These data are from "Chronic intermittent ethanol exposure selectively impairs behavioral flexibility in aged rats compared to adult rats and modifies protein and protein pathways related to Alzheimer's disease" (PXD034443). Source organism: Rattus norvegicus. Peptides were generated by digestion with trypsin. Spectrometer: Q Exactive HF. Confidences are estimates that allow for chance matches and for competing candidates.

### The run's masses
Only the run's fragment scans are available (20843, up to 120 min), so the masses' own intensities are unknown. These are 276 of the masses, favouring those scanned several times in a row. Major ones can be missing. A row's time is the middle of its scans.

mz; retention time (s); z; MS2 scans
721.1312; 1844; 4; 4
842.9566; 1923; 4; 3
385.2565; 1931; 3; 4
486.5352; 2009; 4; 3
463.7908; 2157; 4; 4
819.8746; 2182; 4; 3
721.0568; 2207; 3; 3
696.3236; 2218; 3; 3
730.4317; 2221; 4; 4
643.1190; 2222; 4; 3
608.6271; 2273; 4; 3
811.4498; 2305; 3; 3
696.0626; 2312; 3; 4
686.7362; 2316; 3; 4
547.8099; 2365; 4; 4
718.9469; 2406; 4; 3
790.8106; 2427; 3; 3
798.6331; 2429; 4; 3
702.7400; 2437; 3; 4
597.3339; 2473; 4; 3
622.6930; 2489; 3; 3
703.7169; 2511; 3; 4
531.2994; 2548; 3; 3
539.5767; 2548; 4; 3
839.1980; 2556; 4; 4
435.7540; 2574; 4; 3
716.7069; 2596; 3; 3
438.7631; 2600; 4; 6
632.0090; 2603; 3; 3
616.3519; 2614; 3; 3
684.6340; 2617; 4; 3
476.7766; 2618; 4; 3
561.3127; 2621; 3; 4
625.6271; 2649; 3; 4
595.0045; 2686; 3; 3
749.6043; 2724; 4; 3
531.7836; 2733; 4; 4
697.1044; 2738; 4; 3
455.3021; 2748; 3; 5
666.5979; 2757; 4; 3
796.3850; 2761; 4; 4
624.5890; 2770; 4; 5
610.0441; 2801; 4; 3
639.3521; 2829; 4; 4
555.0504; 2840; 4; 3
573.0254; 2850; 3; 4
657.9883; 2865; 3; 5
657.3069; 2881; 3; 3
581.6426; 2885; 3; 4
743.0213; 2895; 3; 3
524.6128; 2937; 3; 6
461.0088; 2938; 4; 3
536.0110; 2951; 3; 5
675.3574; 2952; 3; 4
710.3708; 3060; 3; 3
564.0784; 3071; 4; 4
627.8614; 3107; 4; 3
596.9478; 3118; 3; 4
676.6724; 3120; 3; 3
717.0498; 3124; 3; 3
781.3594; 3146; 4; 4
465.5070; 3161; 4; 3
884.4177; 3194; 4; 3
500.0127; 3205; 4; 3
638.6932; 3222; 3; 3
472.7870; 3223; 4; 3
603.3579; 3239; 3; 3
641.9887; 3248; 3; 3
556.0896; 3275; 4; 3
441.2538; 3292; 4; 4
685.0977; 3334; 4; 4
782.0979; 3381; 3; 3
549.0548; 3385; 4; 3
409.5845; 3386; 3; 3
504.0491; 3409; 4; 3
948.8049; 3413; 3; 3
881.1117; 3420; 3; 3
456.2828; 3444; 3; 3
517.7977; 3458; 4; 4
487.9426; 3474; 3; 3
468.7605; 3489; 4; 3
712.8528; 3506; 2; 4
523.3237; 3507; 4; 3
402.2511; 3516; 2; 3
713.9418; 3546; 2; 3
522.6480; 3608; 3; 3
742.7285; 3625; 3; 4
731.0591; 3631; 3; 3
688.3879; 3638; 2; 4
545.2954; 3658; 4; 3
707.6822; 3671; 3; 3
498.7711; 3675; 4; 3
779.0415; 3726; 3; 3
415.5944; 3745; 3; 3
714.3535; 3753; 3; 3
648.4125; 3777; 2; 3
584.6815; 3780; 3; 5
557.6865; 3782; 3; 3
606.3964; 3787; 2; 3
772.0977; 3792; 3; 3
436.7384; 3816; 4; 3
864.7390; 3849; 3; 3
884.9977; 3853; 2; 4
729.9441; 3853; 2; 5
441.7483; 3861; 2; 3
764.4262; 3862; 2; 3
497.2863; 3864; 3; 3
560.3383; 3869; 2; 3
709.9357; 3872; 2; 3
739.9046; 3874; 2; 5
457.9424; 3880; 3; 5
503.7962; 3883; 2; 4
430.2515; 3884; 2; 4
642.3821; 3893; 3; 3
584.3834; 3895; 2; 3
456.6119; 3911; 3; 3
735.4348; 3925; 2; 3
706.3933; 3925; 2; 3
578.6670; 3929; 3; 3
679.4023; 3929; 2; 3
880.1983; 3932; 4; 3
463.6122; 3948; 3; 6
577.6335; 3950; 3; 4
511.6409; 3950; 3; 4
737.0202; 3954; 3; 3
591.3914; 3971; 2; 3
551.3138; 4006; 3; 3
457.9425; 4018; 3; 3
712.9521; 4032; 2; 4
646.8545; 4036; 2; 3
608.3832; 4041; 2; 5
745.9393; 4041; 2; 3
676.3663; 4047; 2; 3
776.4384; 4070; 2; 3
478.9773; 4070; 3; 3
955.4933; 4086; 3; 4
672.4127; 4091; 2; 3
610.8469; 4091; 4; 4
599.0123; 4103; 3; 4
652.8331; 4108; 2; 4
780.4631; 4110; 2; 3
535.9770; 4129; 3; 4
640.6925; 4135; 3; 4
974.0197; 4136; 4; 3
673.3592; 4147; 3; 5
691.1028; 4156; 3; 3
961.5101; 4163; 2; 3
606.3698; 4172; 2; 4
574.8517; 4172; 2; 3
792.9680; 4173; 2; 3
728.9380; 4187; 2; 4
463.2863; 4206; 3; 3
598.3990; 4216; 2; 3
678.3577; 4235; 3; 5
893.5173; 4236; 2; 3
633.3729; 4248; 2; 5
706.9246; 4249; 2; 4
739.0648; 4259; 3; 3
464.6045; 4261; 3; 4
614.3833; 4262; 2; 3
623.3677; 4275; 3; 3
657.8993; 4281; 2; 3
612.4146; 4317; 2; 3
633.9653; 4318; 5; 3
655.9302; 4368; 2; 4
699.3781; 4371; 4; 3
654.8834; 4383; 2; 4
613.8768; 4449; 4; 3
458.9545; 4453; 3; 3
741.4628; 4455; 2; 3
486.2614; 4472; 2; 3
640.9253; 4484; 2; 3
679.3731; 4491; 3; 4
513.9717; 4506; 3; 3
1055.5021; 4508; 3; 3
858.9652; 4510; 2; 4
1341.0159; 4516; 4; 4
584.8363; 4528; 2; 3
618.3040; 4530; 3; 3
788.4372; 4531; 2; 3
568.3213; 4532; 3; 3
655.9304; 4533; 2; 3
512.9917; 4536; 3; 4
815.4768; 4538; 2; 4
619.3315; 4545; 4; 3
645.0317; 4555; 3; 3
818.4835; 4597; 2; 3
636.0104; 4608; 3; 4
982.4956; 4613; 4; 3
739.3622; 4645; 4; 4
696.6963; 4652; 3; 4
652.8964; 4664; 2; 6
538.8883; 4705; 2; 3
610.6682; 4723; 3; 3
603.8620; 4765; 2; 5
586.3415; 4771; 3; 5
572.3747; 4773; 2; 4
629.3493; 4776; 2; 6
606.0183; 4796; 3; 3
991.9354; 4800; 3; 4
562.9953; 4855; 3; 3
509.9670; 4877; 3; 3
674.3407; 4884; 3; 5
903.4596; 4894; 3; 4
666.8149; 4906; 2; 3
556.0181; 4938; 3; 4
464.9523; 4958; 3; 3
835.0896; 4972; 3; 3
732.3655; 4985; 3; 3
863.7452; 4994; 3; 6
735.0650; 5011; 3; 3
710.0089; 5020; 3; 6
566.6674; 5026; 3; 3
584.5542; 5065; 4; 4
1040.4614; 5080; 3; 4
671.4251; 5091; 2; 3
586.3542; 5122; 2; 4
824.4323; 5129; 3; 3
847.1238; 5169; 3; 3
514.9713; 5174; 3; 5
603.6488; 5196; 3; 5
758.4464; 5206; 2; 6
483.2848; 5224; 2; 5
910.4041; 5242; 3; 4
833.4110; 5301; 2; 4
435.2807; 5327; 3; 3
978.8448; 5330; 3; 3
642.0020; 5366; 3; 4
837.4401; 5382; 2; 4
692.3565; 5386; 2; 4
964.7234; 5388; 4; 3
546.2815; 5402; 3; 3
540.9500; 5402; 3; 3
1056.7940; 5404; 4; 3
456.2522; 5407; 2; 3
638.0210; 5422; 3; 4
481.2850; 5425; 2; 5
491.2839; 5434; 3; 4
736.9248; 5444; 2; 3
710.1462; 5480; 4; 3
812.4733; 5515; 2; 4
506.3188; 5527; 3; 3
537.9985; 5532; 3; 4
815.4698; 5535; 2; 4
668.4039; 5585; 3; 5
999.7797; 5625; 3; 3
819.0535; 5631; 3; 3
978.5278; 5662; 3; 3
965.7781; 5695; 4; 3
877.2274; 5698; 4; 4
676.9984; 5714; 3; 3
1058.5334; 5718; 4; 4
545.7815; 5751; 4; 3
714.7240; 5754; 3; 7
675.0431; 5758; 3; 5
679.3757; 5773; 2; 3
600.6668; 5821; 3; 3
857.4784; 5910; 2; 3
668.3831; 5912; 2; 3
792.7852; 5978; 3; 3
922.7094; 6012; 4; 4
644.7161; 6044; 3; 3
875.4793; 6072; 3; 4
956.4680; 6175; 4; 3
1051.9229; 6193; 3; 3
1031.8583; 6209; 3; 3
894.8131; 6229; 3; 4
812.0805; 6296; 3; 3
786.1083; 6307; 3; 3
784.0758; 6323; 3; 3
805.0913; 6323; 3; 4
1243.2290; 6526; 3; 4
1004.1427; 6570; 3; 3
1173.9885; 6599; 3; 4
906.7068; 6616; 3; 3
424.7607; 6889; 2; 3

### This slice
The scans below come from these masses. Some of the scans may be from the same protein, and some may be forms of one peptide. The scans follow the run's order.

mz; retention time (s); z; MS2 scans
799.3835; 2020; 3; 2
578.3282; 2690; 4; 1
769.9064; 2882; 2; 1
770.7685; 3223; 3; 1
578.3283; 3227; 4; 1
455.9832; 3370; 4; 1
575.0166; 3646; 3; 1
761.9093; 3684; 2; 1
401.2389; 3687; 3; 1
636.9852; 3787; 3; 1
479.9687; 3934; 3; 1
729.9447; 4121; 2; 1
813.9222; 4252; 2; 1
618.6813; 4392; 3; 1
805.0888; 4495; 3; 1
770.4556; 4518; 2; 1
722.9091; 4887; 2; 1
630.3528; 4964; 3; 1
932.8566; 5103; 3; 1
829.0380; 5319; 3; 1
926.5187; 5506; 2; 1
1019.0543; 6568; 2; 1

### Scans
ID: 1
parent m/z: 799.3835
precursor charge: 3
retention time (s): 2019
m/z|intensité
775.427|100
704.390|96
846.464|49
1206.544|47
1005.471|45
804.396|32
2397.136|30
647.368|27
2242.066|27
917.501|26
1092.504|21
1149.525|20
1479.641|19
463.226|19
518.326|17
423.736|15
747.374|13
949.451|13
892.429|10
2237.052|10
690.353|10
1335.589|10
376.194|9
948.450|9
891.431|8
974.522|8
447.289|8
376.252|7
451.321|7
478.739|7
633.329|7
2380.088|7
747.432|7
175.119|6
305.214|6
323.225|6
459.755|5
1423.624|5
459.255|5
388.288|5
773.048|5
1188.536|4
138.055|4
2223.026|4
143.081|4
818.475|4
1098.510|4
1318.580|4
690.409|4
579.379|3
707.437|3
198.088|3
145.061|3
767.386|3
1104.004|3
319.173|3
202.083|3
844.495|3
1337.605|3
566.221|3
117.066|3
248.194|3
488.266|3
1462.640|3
Best candidate: (tmtpro)-AAAEGAAAGSEGGSGGSGGGGISGGSR (confidence 0.99)
Labelled peaks:
m/z 117.066: internal-GS-CO
m/z 143.081: internal-AA
m/z 145.061: internal-GS
m/z 175.119: y1
m/z 202.083: internal-GGS
m/z 305.214: whole tag
m/z 319.173: y3
m/z 376.194: y4
m/z 376.252: b1
m/z 447.289: b2
m/z 463.226: y5
m/z 518.326: b3
m/z 633.329: y7
m/z 647.368: b4
m/z 690.353: y8
m/z 704.390: b5
m/z 747.374: y9
m/z 747.432: a6
m/z 775.427: b6
m/z 804.396: y10
m/z 818.475: a7
m/z 846.464: b7
m/z 891.431: y11
m/z 917.501: b8
m/z 948.450: y12
m/z 974.522: b9
m/z 1005.471: y13
m/z 1092.504: y14
m/z 1149.525: y15
m/z 1188.536: y16-H2O
m/z 1206.544: y16
m/z 1335.589: y17
m/z 1479.641: y19

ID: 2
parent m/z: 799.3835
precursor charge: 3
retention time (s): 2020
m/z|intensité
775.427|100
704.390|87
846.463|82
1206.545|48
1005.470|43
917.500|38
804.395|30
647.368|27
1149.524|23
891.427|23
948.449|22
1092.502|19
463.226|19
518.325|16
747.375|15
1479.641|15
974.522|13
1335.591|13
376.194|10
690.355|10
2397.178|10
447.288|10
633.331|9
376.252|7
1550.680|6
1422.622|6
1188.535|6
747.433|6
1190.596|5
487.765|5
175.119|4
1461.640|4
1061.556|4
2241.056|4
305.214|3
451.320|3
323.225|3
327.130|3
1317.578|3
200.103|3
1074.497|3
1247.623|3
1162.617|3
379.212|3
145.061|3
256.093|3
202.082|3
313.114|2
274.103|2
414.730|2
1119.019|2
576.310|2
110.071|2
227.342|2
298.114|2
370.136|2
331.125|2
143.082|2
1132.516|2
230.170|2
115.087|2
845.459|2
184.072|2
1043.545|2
Same precursor as scan 1 and at about the same time. The peaks in common include scan 1's y11, y12, y13, y14, y15, y16, y17 and y19.
Best candidate: (tmtpro)-AAAEGAAAGSEGGSGGSGGGGISGGSR (confidence 0.99)
Labelled peaks:
m/z 115.087: internal-AA-CO
m/z 143.082: internal-AA
m/z 145.061: internal-GS
m/z 175.119: y1
m/z 184.072: internal-GGS-H2O
m/z 200.103: internal-GAA
m/z 202.082: internal-GGS
m/z 256.093: internal-GSE-H2O
m/z 274.103: internal-GSE
m/z 305.214: whole tag
m/z 331.125: internal-GSEG
m/z 376.194: y4
m/z 376.252: b1
m/z 447.288: b2
m/z 463.226: y5
m/z 518.325: b3
m/z 576.310: y6
m/z 633.331: y7
m/z 647.368: b4
m/z 690.355: y8
m/z 704.390: b5
m/z 747.375: y9
m/z 747.433: a6
m/z 775.427: b6
m/z 804.395: y10
m/z 846.463: b7
m/z 891.427: y11
m/z 917.500: b8
m/z 948.449: y12
m/z 974.522: b9
m/z 1005.470: y13
m/z 1043.545: b10-H2O
m/z 1061.556: b10
m/z 1074.497: y14-H2O
m/z 1092.502: y14
m/z 1149.524: y15
m/z 1188.535: y16-H2O
m/z 1190.596: b11
m/z 1206.545: y16
m/z 1247.623: b12
m/z 1317.578: y17-H2O
m/z 1335.591: y17
m/z 1422.622: y18
m/z 1461.640: y19-H2O
m/z 1479.641: y19
m/z 1550.680: y20

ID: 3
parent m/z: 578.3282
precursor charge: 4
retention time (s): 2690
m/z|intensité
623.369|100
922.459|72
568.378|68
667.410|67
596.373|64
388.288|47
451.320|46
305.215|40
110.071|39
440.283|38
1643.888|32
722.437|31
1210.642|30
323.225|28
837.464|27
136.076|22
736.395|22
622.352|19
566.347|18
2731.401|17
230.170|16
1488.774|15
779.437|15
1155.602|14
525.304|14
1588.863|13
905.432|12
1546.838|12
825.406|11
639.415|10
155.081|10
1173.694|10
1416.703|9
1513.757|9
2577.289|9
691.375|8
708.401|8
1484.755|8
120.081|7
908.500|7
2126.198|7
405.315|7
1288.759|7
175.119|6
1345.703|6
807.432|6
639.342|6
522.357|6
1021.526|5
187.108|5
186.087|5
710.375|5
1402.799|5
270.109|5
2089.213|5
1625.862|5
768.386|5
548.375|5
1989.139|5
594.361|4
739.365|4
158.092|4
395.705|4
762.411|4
Best candidate: (tmtpro)-K(tmtpro)YAPGYNADVGDK(tmtpro) (confidence 0.99)
Labelled peaks:
m/z 136.076: imm Y
m/z 305.215: whole tag
m/z 451.320: y1
m/z 566.347: y2
m/z 623.369: y3
m/z 722.437: y4
m/z 837.464: y5
m/z 908.500: y6
m/z 1288.759: b6
m/z 1402.799: b7
m/z 1588.863: b9

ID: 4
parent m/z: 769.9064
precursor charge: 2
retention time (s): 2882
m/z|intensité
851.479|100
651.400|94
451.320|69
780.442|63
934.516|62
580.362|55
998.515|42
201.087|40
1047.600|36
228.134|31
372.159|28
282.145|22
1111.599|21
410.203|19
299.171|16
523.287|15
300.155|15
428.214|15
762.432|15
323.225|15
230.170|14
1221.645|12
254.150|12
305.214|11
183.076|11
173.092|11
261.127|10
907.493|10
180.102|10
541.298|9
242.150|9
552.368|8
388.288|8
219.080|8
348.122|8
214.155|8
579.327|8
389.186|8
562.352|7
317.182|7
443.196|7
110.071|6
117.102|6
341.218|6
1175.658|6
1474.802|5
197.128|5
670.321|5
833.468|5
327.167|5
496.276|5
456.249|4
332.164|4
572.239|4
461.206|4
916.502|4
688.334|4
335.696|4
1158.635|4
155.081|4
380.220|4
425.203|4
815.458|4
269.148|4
Best candidate: EAVQLM(ox)AEAEK(tmtpro) (confidence 0.99)
Labelled peaks:
m/z 173.092: a2
m/z 183.076: b2-H2O
m/z 201.087: b2
m/z 214.155: internal-QL-CO
m/z 219.080: internal-M(ox)A
m/z 228.134: internal-VQ
m/z 242.150: internal-QL
m/z 261.127: internal-LM(ox)
m/z 282.145: b3-H2O
m/z 299.171: internal-AVQ
m/z 300.155: b3
m/z 305.214: whole tag
m/z 332.164: internal-LM(ox)A
m/z 341.218: internal-VQL
m/z 348.122: internal-M(ox)AE
m/z 389.186: internal-QLM(ox)
m/z 410.203: b4-H2O
m/z 428.214: b4
m/z 451.320: y1
m/z 461.206: internal-LM(ox)AE
m/z 523.287: b5-H2O
m/z 541.298: b5
m/z 562.352: y2-H2O
m/z 580.362: y2
m/z 651.400: y3
m/z 670.321: b6-H2O
m/z 688.334: b6
m/z 762.432: y4-H2O
m/z 780.442: y4
m/z 833.468: y5-H2O
m/z 851.479: y5
m/z 934.516: y6-CH4SO
m/z 998.515: y6
m/z 1047.600: y7-CH4SO
m/z 1111.599: y7
m/z 1175.658: y8-CH4SO
m/z 1221.645: y8-H2O

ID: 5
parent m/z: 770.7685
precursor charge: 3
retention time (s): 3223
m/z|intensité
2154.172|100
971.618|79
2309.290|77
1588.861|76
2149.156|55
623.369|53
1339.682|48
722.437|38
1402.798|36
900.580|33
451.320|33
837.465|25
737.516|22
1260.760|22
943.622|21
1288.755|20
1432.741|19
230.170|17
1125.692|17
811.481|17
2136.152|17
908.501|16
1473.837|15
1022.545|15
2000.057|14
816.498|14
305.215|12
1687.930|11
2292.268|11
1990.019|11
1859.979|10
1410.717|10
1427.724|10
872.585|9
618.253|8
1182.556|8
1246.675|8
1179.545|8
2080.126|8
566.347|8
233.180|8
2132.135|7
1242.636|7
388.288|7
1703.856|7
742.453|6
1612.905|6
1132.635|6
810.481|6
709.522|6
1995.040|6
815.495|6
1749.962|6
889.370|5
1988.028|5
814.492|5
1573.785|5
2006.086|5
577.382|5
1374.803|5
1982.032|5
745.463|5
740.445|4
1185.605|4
Same neutral mass as scan 3, in a different charge state, but 9 min later. Shared peaks include scan 3's b7, b9, y1, y2, y3, y4, y5 and y6.
Best candidate: (tmtpro)-K(tmtpro)YAPGYNADVGDK(tmtpro) (confidence 0.99)
Labelled peaks:
m/z 305.215: whole tag
m/z 451.320: y1
m/z 566.347: y2
m/z 618.253: internal-PGYNAD
m/z 623.369: y3
m/z 709.522: a1
m/z 722.437: y4
m/z 737.516: b1
m/z 837.465: y5
m/z 872.585: a2
m/z 900.580: b2
m/z 908.501: y6
m/z 943.622: a3
m/z 971.618: b3
m/z 1022.545: y7
m/z 1125.692: b5
m/z 1185.605: y8
m/z 1242.636: y9
m/z 1260.760: a6
m/z 1288.755: b6
m/z 1339.682: y10
m/z 1374.803: a7
m/z 1402.798: b7
m/z 1410.717: y11
m/z 1473.837: b8
m/z 1573.785: y12
m/z 1588.861: b9
m/z 1687.930: b10
m/z 1859.979: b12

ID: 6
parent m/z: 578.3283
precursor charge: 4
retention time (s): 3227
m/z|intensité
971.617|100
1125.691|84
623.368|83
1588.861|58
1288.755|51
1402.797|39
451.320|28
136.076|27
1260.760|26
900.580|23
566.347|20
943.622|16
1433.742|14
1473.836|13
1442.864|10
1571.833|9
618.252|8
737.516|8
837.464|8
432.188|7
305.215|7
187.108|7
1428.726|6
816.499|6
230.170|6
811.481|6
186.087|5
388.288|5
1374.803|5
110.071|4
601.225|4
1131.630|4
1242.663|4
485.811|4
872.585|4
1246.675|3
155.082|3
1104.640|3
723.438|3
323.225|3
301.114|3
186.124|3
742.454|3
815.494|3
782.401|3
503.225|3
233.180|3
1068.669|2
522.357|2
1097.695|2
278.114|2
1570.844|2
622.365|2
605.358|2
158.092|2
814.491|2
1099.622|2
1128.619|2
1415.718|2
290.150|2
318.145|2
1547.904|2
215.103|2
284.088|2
Same precursor as scan 3, but 9 min later. Recurring here: scan 3's b6, b7, b9, y1, y2, y3 and y5.
Best candidate: (tmtpro)-K(tmtpro)YAPGYNADVGDK(tmtpro) (confidence 0.99)
Labelled peaks:
m/z 136.076: imm Y
m/z 155.082: internal-PG
m/z 158.092: internal-NA-CO
m/z 186.087: internal-NA
m/z 187.108: internal-DV-CO
m/z 215.103: internal-DV
m/z 278.114: internal-YN
m/z 301.114: internal-NAD
m/z 305.215: whole tag
m/z 318.145: internal-PGY
m/z 432.188: internal-PGYN
m/z 451.320: y1
m/z 503.225: internal-PGYNA
m/z 566.347: y2
m/z 605.358: y3-H2O
m/z 618.252: internal-PGYNAD
m/z 623.368: y3
m/z 737.516: b1
m/z 837.464: y5
m/z 872.585: a2
m/z 900.580: b2
m/z 943.622: a3
m/z 971.617: b3
m/z 1068.669: b4
m/z 1097.695: a5
m/z 1125.691: b5
m/z 1260.760: a6
m/z 1288.755: b6
m/z 1374.803: a7
m/z 1402.797: b7
m/z 1473.836: b8
m/z 1570.844: b9-H2O
m/z 1571.833: b9-NH3
m/z 1588.861: b9

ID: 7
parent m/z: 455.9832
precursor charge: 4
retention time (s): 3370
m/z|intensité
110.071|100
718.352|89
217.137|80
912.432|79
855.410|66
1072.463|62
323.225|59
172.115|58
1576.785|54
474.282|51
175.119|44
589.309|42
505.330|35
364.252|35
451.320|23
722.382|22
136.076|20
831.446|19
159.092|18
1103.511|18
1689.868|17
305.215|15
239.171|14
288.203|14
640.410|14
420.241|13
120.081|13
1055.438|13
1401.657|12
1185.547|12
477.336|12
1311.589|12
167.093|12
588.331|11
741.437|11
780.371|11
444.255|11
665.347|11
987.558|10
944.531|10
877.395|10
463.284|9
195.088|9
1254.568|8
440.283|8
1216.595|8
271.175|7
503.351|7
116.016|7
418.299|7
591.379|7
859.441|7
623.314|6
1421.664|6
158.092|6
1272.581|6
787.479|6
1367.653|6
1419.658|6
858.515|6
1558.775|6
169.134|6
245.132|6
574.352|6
Best candidate: (tmtpro)-MLSLC(cam)GHEDWIR (confidence 0.99)
Labelled peaks:
m/z 110.071: imm H
m/z 158.092: y1-NH3
m/z 159.092: imm W
m/z 167.093: internal-GH-CO
m/z 175.119: y1
m/z 195.088: internal-GH
m/z 271.175: y2-NH3
m/z 288.203: y2
m/z 305.215: whole tag
m/z 474.282: y3
m/z 589.309: y4
m/z 718.352: y5
m/z 855.410: y6
m/z 912.432: y7
m/z 1055.438: y8-NH3
m/z 1072.463: y8
m/z 1185.547: y9
m/z 1254.568: y10-H2O
m/z 1272.581: y10
m/z 1367.653: y11-H2O

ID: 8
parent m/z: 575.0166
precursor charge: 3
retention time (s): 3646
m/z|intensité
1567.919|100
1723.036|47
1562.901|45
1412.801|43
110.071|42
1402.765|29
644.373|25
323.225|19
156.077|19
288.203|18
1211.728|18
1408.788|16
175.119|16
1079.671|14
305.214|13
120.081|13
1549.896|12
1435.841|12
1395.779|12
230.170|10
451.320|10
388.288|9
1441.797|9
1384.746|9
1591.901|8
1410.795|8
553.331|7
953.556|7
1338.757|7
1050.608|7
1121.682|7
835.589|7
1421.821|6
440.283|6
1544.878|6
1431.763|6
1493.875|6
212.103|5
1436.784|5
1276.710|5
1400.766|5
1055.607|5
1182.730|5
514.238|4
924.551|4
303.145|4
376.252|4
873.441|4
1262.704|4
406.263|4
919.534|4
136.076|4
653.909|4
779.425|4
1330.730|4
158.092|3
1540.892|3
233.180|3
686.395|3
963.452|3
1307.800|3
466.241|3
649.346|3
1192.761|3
Best candidate: (tmtpro)-LK(tmtpro)NDLNELR (confidence 0.90)
Labelled peaks:
m/z 158.092: y1-NH3
m/z 175.119: y1
m/z 288.203: y2
m/z 305.214: whole tag
m/z 644.373: y5
m/z 653.909: b6++
m/z 873.441: y7
m/z 1079.671: b4
m/z 1192.761: b5
m/z 1435.841: b7
m/z 1723.036: prec

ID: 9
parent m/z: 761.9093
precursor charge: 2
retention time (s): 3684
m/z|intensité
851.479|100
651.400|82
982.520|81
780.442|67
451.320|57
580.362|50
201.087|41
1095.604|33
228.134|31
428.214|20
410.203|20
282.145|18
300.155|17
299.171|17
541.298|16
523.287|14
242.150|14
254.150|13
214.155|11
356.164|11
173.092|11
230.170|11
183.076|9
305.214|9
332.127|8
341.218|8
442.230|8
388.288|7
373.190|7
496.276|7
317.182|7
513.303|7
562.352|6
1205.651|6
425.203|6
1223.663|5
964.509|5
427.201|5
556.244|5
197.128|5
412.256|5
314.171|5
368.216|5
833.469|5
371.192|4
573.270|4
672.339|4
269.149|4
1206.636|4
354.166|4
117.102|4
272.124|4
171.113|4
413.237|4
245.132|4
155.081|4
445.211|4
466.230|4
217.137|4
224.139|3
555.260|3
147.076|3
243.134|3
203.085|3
Relative to scan 4, this peptide measures about 15.99 Da lighter. Shared peaks include scan 4's b3, b4, b5, y1, y2, y3, y4 and y5. Moved by the same mass: that scan's b6 to 672.339, y6 to 982.520, y7 to 1095.604.
Best candidate: EAVQLMAEAEK(tmtpro) (confidence 0.99)
Labelled peaks:
m/z 171.113: internal-AV
m/z 173.092: a2
m/z 183.076: b2-H2O
m/z 201.087: b2
m/z 203.085: internal-MA
m/z 214.155: internal-QL-CO
m/z 217.137: internal-LM-CO
m/z 228.134: internal-VQ
m/z 242.150: internal-QL
m/z 245.132: internal-LM
m/z 272.124: internal-AEA
m/z 282.145: b3-H2O
m/z 299.171: internal-AVQ
m/z 300.155: b3
m/z 305.214: whole tag
m/z 332.127: internal-MAE
m/z 341.218: internal-VQL
m/z 373.190: internal-QLM
m/z 410.203: b4-H2O
m/z 412.256: internal-AVQL
m/z 428.214: b4
m/z 445.211: internal-LMAE
m/z 451.320: y1
m/z 513.303: a5
m/z 523.287: b5-H2O
m/z 541.298: b5
m/z 562.352: y2-H2O
m/z 580.362: y2
m/z 651.400: y3
m/z 672.339: b6
m/z 780.442: y4
m/z 833.469: y5-H2O
m/z 851.479: y5
m/z 964.509: y6-H2O
m/z 982.520: y6
m/z 1095.604: y7
m/z 1205.651: y8-H2O
m/z 1206.636: y8-NH3
m/z 1223.663: y8

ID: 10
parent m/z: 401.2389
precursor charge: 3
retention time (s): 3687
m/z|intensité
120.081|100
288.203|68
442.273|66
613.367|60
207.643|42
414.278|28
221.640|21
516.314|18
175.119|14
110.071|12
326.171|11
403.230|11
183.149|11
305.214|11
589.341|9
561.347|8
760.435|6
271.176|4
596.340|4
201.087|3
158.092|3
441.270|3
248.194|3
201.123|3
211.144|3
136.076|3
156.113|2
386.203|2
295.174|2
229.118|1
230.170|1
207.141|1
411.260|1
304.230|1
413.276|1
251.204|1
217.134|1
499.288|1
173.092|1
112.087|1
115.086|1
Best candidate: (tmtpro)-HFPLDLR (confidence 0.99)
Labelled peaks:
m/z 110.071: imm H
m/z 112.087: imm R-NH3
m/z 120.081: imm F
m/z 158.092: y1-NH3
m/z 175.119: y1
m/z 183.149: internal-PL-CO
m/z 201.123: internal-LD-CO
m/z 211.144: internal-PL
m/z 221.640: b1++
m/z 229.118: internal-LD
m/z 271.176: y2-NH3
m/z 288.203: y2
m/z 295.174: b2++
m/z 305.214: whole tag
m/z 326.171: internal-PLD
m/z 386.203: y3-NH3
m/z 403.230: y3
m/z 414.278: a1
m/z 442.273: b1
m/z 499.288: y4-NH3
m/z 516.314: y4
m/z 561.347: a2
m/z 589.341: b2
m/z 596.340: y5-NH3
m/z 613.367: y5
m/z 760.435: y6

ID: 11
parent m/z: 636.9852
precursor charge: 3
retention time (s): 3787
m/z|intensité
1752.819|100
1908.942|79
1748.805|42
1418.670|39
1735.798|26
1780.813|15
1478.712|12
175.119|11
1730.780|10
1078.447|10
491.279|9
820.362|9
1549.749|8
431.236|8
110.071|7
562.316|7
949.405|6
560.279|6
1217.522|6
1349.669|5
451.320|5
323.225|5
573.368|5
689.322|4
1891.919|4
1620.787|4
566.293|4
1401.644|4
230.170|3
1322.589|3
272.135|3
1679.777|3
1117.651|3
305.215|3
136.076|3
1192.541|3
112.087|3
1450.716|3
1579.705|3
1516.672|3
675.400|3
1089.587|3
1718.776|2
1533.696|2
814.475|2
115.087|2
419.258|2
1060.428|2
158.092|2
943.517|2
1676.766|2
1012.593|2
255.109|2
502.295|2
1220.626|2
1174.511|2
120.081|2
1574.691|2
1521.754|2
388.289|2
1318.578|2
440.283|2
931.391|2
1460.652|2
Best candidate: (tmtpro)-ADALREEMEEAANR (confidence 0.99)
Labelled peaks:
m/z 112.087: imm R-NH3
m/z 158.092: y1-NH3
m/z 175.119: y1
m/z 272.135: y2-NH3
m/z 305.215: whole tag
m/z 431.236: y4
m/z 491.279: b2
m/z 560.279: y5
m/z 562.316: b3
m/z 675.400: b4
m/z 689.322: y6
m/z 814.475: b5-NH3
m/z 820.362: y7
m/z 931.391: y8-H2O
m/z 943.517: b6-NH3
m/z 949.405: y8
m/z 1060.428: y9-H2O
m/z 1078.447: y9
m/z 1089.587: b7
m/z 1217.522: y10-NH3
m/z 1220.626: b8
m/z 1349.669: b9
m/z 1401.644: y12-NH3
m/z 1418.670: y12
m/z 1450.716: a10
m/z 1478.712: b10
m/z 1516.672: y13-NH3
m/z 1521.754: a11
m/z 1533.696: y13
m/z 1549.749: b11
m/z 1620.787: b12
m/z 1908.942: prec

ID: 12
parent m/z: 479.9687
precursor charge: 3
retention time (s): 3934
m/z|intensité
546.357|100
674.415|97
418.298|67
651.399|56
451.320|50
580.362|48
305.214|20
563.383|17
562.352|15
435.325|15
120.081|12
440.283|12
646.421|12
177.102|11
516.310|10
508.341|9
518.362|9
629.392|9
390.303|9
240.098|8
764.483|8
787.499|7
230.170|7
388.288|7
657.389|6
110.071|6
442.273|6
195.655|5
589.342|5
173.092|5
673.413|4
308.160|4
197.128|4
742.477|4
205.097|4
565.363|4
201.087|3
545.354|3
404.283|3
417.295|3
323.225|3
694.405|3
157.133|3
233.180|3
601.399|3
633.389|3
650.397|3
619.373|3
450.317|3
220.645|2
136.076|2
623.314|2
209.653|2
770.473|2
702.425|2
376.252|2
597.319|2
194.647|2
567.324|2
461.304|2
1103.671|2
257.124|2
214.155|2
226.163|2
Best candidate: (tmtpro)-LQQLAEK(tmtpro) (confidence 0.99)
Labelled peaks:
m/z 173.092: internal-AE-CO
m/z 201.087: internal-AE
m/z 226.163: y1++
m/z 257.124: internal-QQ
m/z 305.214: whole tag
m/z 390.303: a1
m/z 418.298: b1
m/z 451.320: y1
m/z 518.362: a2
m/z 546.357: b2
m/z 562.352: y2-H2O
m/z 580.362: y2
m/z 633.389: y3-H2O
m/z 646.421: a3
m/z 651.399: y3
m/z 657.389: b3-NH3
m/z 674.415: b3
m/z 764.483: y4
m/z 770.473: b4-NH3
m/z 787.499: b4

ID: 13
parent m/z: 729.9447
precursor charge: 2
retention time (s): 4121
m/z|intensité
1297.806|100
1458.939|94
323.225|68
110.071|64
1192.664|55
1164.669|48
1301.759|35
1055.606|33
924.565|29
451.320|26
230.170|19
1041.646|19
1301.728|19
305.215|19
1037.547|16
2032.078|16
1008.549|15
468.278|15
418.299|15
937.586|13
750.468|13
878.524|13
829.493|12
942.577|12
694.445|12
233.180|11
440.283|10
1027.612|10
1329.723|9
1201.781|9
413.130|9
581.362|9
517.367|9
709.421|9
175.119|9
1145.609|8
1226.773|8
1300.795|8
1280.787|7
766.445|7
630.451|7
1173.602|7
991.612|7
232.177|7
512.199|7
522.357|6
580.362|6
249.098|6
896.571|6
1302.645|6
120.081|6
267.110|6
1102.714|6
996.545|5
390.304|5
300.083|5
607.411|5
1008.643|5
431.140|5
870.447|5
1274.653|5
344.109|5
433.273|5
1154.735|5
Best candidate: (tmtpro)-YIQGLEK(tmtpro) (confidence 0.90)
Labelled peaks:
m/z 305.215: whole tag
m/z 440.283: a1
m/z 451.320: y1
m/z 468.278: b1
m/z 580.362: y2
m/z 581.362: b2
m/z 709.421: b3
m/z 750.468: y4
m/z 766.445: b4
m/z 878.524: y5
m/z 991.612: y6

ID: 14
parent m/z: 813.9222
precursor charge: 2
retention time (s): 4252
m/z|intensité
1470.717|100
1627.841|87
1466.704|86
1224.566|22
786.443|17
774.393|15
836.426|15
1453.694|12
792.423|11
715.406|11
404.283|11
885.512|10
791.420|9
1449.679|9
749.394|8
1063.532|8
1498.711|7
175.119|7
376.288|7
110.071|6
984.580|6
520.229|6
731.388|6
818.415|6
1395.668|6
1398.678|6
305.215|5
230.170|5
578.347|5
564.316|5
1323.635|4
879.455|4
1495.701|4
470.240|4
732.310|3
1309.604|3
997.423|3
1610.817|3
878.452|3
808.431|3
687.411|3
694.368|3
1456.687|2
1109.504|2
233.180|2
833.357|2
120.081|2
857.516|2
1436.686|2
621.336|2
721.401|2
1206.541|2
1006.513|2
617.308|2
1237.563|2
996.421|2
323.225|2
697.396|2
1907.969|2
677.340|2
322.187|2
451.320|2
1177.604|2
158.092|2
Best candidate: (tmtpro)-VC(cam)GQSPPFQFR (confidence 0.99)
Labelled peaks:
m/z 120.081: imm F
m/z 158.092: y1-NH3
m/z 175.119: y1
m/z 305.215: whole tag
m/z 322.187: y2
m/z 376.288: a1
m/z 404.283: b1
m/z 564.316: b2
m/z 621.336: b3
m/z 677.340: y5-NH3
m/z 694.368: y5
m/z 721.401: a4
m/z 731.388: b4-H2O
m/z 749.394: b4
m/z 774.393: y6-NH3
m/z 791.420: y6
m/z 808.431: a5
m/z 818.415: b5-H2O
m/z 836.426: b5
m/z 878.452: y7
m/z 1006.513: y8
m/z 1063.532: y9
m/z 1177.604: b8
m/z 1206.541: y10-NH3

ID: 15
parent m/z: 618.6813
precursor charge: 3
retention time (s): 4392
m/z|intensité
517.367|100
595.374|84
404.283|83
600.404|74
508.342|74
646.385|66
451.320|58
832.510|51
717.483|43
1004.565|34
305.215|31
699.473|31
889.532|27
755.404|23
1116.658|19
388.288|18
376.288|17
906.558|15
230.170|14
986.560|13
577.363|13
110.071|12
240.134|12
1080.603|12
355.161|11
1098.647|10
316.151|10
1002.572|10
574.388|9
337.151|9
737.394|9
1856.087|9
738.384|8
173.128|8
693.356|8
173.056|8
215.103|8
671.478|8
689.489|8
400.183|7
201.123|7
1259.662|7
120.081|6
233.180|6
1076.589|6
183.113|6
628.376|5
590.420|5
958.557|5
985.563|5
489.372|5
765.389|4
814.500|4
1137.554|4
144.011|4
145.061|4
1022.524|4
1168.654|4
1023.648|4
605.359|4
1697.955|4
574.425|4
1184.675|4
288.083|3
Best candidate: (tmtpro)-VITVDGN(-nh3)IC(cam)SGK(tmtpro) (confidence 0.75); or something unlisted (confidence 0.25)
Labelled peaks:
m/z 145.061: internal-SG
m/z 173.056: internal-DG
m/z 173.128: internal-TV-CO
m/z 183.113: internal-TV-H2O
m/z 201.123: internal-TV
m/z 215.103: internal-VD
m/z 305.215: whole tag
m/z 316.151: internal-TVD
m/z 376.288: a1
m/z 404.283: b1
m/z 451.320: y1
m/z 489.372: a2
m/z 508.342: y2
m/z 517.367: b2
m/z 577.363: y3-H2O
m/z 590.420: a3
m/z 595.374: y3
m/z 600.404: b3-H2O
m/z 689.489: a4
m/z 699.473: b4-H2O
m/z 717.483: b4
m/z 737.394: y4-H2O
m/z 738.384: y4-NH3
m/z 755.404: y4
m/z 814.500: b5-H2O
m/z 832.510: b5
m/z 889.532: b6
m/z 1022.524: y7
m/z 1137.554: y8
m/z 1259.662: b9

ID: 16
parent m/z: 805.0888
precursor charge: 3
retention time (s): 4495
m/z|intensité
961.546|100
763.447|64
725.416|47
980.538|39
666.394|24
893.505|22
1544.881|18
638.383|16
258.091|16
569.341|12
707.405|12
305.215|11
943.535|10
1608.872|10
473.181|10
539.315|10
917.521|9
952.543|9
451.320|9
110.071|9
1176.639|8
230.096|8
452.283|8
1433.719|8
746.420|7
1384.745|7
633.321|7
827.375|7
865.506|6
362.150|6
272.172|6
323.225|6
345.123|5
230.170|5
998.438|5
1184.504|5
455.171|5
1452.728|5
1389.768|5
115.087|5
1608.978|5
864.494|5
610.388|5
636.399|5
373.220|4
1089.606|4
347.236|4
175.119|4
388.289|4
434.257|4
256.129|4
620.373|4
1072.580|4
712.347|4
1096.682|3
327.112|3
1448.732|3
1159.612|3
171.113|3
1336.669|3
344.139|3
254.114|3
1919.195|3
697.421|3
Best candidate: (tmtpro)-FSVSPASPC(cam)SQPTPPPVTPR (confidence 0.99)
Labelled peaks:
m/z 175.119: y1
m/z 230.096: internal-PC(cam)-CO
m/z 256.129: internal-SPA
m/z 258.091: internal-PC(cam)
m/z 272.172: y2
m/z 305.215: whole tag
m/z 327.112: internal-SPC(cam)-H2O
m/z 345.123: internal-SPC(cam)
m/z 373.220: y3
m/z 452.283: b1
m/z 473.181: internal-PC(cam)SQ
m/z 539.315: b2
m/z 569.341: y5
m/z 610.388: a3
m/z 620.373: b3-H2O
m/z 638.383: b3
m/z 666.394: y6
m/z 697.421: a4
m/z 707.405: b4-H2O
m/z 725.416: b4
m/z 746.420: y7-NH3
m/z 763.447: y7
m/z 864.494: y8
m/z 865.506: a6
m/z 893.505: b6
m/z 943.535: y9-H2O
m/z 952.543: a7
m/z 961.546: y9
m/z 980.538: b7
m/z 1072.580: y10-NH3
m/z 1089.606: y10
m/z 1159.612: y11-NH3
m/z 1176.639: y11
m/z 1336.669: y12
m/z 1433.719: y13

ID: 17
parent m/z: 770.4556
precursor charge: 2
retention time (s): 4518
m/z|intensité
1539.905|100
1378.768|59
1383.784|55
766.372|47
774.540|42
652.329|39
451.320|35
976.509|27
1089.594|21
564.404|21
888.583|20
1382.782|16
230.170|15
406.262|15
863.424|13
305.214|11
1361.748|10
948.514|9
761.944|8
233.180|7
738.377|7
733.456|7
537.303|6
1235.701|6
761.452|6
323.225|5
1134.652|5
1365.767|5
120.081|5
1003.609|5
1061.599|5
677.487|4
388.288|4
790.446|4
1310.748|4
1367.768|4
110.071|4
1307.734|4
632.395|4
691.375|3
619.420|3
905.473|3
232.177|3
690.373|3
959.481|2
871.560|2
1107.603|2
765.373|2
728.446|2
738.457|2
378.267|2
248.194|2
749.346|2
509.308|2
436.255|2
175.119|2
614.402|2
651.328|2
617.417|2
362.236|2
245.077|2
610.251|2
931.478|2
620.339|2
Best candidate: (tmtpro)-TMDNPLLK(tmtpro) (confidence 0.99)
Labelled peaks:
m/z 305.214: whole tag
m/z 378.267: a1
m/z 406.262: b1
m/z 451.320: y1
m/z 509.308: a2
m/z 537.303: b2
m/z 564.404: y2
m/z 652.329: b3
m/z 677.487: y3
m/z 738.377: a4
m/z 749.346: b4-NH3
m/z 761.452: prec-H2O++
m/z 761.944: prec-NH3++
m/z 766.372: b4
m/z 774.540: y4
m/z 863.424: b5
m/z 871.560: y5-NH3
m/z 888.583: y5
m/z 948.514: a6
m/z 959.481: b6-NH3
m/z 976.509: b6
m/z 1003.609: y6
m/z 1061.599: a7
m/z 1089.594: b7
m/z 1134.652: y7
m/z 1539.905: prec

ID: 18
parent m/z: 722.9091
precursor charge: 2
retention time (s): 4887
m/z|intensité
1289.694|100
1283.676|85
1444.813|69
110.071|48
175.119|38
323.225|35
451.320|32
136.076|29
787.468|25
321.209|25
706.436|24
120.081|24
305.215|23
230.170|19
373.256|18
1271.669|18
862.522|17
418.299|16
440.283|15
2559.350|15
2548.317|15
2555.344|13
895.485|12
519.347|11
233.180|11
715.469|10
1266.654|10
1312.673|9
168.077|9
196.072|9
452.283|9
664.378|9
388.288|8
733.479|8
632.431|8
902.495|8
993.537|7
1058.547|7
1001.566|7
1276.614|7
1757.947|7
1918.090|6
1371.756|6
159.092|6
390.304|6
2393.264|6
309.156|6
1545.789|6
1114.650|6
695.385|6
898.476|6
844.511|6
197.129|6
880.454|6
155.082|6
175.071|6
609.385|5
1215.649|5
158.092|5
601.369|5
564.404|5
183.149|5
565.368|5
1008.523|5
Best candidate: (tmtpro)-FISENYLVR (confidence 0.99)
Labelled peaks:
m/z 120.081: imm F
m/z 136.076: imm Y
m/z 158.092: y1-NH3
m/z 175.119: y1
m/z 305.215: whole tag
m/z 452.283: b1
m/z 565.368: b2
m/z 664.378: y5
m/z 880.454: y7
m/z 895.485: b5
m/z 993.537: y8
m/z 1058.547: b6
m/z 1444.813: prec

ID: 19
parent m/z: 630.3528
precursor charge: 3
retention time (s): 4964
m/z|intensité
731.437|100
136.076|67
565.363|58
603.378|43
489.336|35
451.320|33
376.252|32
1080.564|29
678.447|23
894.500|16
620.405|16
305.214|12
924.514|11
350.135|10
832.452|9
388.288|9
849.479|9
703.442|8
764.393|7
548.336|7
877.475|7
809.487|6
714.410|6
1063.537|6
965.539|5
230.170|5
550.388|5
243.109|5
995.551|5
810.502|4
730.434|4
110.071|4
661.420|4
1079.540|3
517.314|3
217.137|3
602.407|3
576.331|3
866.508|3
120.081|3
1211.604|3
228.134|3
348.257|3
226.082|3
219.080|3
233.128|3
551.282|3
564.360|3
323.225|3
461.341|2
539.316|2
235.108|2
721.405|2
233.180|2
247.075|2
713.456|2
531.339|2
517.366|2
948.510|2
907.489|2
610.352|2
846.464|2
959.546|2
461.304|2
Best candidate: (tmtpro)-AINQYADMLNK(tmtpro) (confidence 0.99)
Labelled peaks:
m/z 136.076: imm Y
m/z 219.080: internal-DM-CO
m/z 228.134: internal-IN
m/z 235.108: internal-YA
m/z 243.109: internal-NQ
m/z 247.075: internal-DM
m/z 305.214: whole tag
m/z 348.257: a1
m/z 350.135: internal-YAD
m/z 376.252: b1
m/z 451.320: y1
m/z 461.341: a2
m/z 489.336: b2
m/z 548.336: y2-NH3
m/z 565.363: y2
m/z 603.378: b3
m/z 661.420: y3-NH3
m/z 678.447: y3
m/z 703.442: a4
m/z 714.410: b4-NH3
m/z 731.437: b4
m/z 809.487: y4
m/z 866.508: a5
m/z 877.475: b5-NH3
m/z 894.500: b5
m/z 907.489: y5-NH3
m/z 924.514: y5
m/z 948.510: b6-NH3
m/z 965.539: b6
m/z 995.551: y6
m/z 1063.537: b7-NH3
m/z 1080.564: b7
m/z 1211.604: b8

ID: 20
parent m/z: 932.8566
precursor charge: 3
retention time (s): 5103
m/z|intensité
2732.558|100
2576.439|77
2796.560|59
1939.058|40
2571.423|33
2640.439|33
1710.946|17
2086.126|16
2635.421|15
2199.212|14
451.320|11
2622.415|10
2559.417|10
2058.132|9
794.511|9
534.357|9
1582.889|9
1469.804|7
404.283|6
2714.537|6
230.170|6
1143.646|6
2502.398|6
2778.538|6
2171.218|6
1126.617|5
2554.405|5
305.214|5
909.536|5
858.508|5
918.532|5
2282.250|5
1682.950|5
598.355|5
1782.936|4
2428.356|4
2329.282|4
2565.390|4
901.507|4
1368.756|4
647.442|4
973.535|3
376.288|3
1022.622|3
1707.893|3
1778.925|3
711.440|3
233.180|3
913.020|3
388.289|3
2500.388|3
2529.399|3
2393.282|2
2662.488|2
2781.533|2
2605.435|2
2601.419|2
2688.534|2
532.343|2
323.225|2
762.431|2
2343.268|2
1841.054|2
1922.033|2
Best candidate: (tmtpro)-VQTERPQPQTLQLDFLM(ox)K(tmtpro) (confidence 0.99)
Labelled peaks:
m/z 305.214: whole tag
m/z 376.288: a1
m/z 404.283: b1
m/z 451.320: y1
m/z 532.343: b2
m/z 534.357: y2-CH4SO
m/z 598.355: y2
m/z 647.442: y3-CH4SO
m/z 711.440: y3
m/z 762.431: b4
m/z 794.511: y4-CH4SO
m/z 858.508: y4
m/z 901.507: b5-NH3
m/z 909.536: y5-CH4SO
m/z 918.532: b5
m/z 973.535: y5
m/z 1022.622: y6-CH4SO
m/z 1126.617: b7-NH3
m/z 1143.646: b7
m/z 1368.756: b9
m/z 1469.804: b10
m/z 1582.889: b11
m/z 1682.950: a12
m/z 1710.946: b12
m/z 1922.033: b14-NH3
m/z 1939.058: b14
m/z 2058.132: a15
m/z 2086.126: b15
m/z 2171.218: a16
m/z 2199.212: b16
m/z 2282.250: b17-CH4SO
m/z 2329.282: y17-CH4SO
m/z 2393.282: y17
m/z 2796.560: prec

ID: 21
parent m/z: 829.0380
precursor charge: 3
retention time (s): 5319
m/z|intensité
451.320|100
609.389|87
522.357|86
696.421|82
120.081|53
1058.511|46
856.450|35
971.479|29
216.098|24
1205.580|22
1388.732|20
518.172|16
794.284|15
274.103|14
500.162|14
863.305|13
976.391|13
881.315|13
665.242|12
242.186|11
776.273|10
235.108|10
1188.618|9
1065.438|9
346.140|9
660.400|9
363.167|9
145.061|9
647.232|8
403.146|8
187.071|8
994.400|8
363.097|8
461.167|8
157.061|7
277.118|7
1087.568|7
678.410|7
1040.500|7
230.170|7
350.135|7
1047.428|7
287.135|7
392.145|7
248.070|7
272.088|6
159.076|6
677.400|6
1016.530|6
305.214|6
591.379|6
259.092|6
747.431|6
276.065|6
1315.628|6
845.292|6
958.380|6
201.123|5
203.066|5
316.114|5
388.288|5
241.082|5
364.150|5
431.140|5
Best candidate: none found

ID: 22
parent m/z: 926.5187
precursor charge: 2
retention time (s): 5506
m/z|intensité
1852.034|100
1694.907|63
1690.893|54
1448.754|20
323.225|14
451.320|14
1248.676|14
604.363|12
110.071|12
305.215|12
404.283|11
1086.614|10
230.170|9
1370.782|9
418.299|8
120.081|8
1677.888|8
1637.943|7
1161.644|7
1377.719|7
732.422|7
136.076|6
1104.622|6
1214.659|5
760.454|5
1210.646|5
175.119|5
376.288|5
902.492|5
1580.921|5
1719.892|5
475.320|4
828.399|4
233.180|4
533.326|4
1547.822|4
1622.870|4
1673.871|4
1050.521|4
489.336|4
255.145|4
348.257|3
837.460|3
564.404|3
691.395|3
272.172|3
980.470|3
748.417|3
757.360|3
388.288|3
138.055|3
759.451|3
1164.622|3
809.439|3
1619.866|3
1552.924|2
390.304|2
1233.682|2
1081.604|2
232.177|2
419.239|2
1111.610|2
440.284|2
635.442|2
Best candidate: (tmtpro)-VAESGPGLAFIAYPR (confidence 0.99)
Labelled peaks:
m/z 120.081: imm F
m/z 136.076: imm Y
m/z 175.119: y1
m/z 255.145: y2-NH3
m/z 272.172: y2
m/z 305.215: whole tag
m/z 376.288: a1
m/z 404.283: b1
m/z 419.239: y7++
m/z 475.320: b2
m/z 604.363: b3
m/z 691.395: b4
m/z 748.417: b5
m/z 837.460: y7
m/z 902.492: b7
m/z 1086.614: b9
m/z 1104.622: y10
m/z 1161.644: y11
m/z 1233.682: b10
m/z 1248.676: y12
m/z 1377.719: y13
m/z 1448.754: y14
m/z 1852.034: prec

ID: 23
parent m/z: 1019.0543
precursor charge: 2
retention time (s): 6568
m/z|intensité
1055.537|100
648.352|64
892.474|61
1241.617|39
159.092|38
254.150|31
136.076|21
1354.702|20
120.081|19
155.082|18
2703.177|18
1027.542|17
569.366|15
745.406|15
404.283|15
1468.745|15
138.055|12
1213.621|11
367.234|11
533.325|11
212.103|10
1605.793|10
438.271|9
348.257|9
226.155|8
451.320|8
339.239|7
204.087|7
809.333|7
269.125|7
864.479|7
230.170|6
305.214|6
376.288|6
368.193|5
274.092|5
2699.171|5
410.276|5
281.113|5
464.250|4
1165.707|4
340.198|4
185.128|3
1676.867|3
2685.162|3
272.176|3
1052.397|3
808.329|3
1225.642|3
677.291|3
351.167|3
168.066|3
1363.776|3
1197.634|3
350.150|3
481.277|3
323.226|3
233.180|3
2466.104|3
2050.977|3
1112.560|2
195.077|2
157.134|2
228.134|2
Best candidate: (tmtpro)-VEDPFYWINPGVLAL (confidence 0.99)
Labelled peaks:
m/z 120.081: imm F
m/z 136.076: imm Y
m/z 155.082: internal-PG
m/z 159.092: imm W
m/z 185.128: y2-H2O
m/z 212.103: internal-NP
m/z 228.134: internal-IN
m/z 254.150: internal-PGV
m/z 269.125: internal-NPG
m/z 305.214: whole tag
m/z 350.150: internal-YW
m/z 367.234: internal-PGVL
m/z 368.193: internal-NPGV
m/z 376.288: a1
m/z 404.283: b1
m/z 438.271: internal-PGVLA
m/z 533.325: b2
m/z 569.366: y6
m/z 648.352: b3
m/z 745.406: b4
m/z 864.479: a5
m/z 892.474: b5
m/z 1027.542: a6
m/z 1055.537: b6
m/z 1213.621: a7
m/z 1241.617: b7
m/z 1354.702: b8
m/z 1468.745: b9
m/z 1605.793: b11-NH3

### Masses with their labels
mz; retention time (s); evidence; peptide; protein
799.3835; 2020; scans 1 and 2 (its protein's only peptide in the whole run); (tmtpro)-AAAEGAAAGSEGGSGGSGGGGISGGSR; Prr36 (rests on one peptide)
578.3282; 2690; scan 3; (tmtpro)-K(tmtpro)YAPGYNADVGDK(tmtpro); Ndufa10
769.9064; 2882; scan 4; EAVQLM(ox)AEAEK(tmtpro); Napb
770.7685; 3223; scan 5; (tmtpro)-K(tmtpro)YAPGYNADVGDK(tmtpro); Ndufa10
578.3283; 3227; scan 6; (tmtpro)-K(tmtpro)YAPGYNADVGDK(tmtpro); Ndufa10
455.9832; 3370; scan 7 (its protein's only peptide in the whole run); (tmtpro)-MLSLC(cam)GHEDWIR; Elp2 (rests on one peptide)
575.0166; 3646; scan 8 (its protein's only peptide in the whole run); (tmtpro)-LK(tmtpro)NDLNELR; Myo5b (rests on one peptide)
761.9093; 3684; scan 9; EAVQLMAEAEK(tmtpro); Napb
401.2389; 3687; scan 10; (tmtpro)-HFPLDLR; Ampd2 (or a close relative)
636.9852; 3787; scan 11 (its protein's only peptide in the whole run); (tmtpro)-ADALREEMEEAANR; Arhgap44 (rests on one peptide)
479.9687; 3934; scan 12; (tmtpro)-LQQLAEK(tmtpro); Ampd2
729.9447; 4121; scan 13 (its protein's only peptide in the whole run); (tmtpro)-YIQGLEK(tmtpro); Eif2d (rests on one peptide)
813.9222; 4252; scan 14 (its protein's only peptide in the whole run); (tmtpro)-VC(cam)GQSPPFQFR; Calcoco1 (rests on one peptide)
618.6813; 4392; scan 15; (tmtpro)-VITVDGN(-nh3)IC(cam)SGK(tmtpro) (uncertain); Ndufa10, if the peptide is right
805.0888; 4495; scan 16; (tmtpro)-FSVSPASPC(cam)SQPTPPPVTPR; Dock1
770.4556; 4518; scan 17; (tmtpro)-TMDNPLLK(tmtpro); Napb
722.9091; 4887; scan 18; (tmtpro)-FISENYLVR; Dock1
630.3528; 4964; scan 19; (tmtpro)-AINQYADMLNK(tmtpro); Dock1
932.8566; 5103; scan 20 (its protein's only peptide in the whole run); (tmtpro)-VQTERPQPQTLQLDFLM(ox)K(tmtpro); Dctn6 (rests on one peptide)
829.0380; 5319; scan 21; no label; -
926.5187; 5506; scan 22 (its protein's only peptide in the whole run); (tmtpro)-VAESGPGLAFIAYPR; Slc6a13 (or a close relative) (rests on one peptide)
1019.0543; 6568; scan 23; (tmtpro)-VEDPFYWINPGVLAL; Mog

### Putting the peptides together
- Scans 4, 9 and 17: 2 peptides of Beta-soluble NSF attachment protein (Napb, P85969). These scans cover residues 9-19 and 191-198 of its 297 residues.
- Scans 10 and 12: 2 peptides of AMP deaminase 2 (Ampd2, Q02356). These scans cover residues 55-61 and 216-222 of its 824 residues. 1 of the peptides could also come from a close relative.
- Scans 16, 18 and 19: 3 peptides of Dedicator of cyto-kinesis 1 (Dock1, A0ABK0LYE1). These scans cover residues 254-262, 1020-1030 and 1776-1795 of its 1885 residues.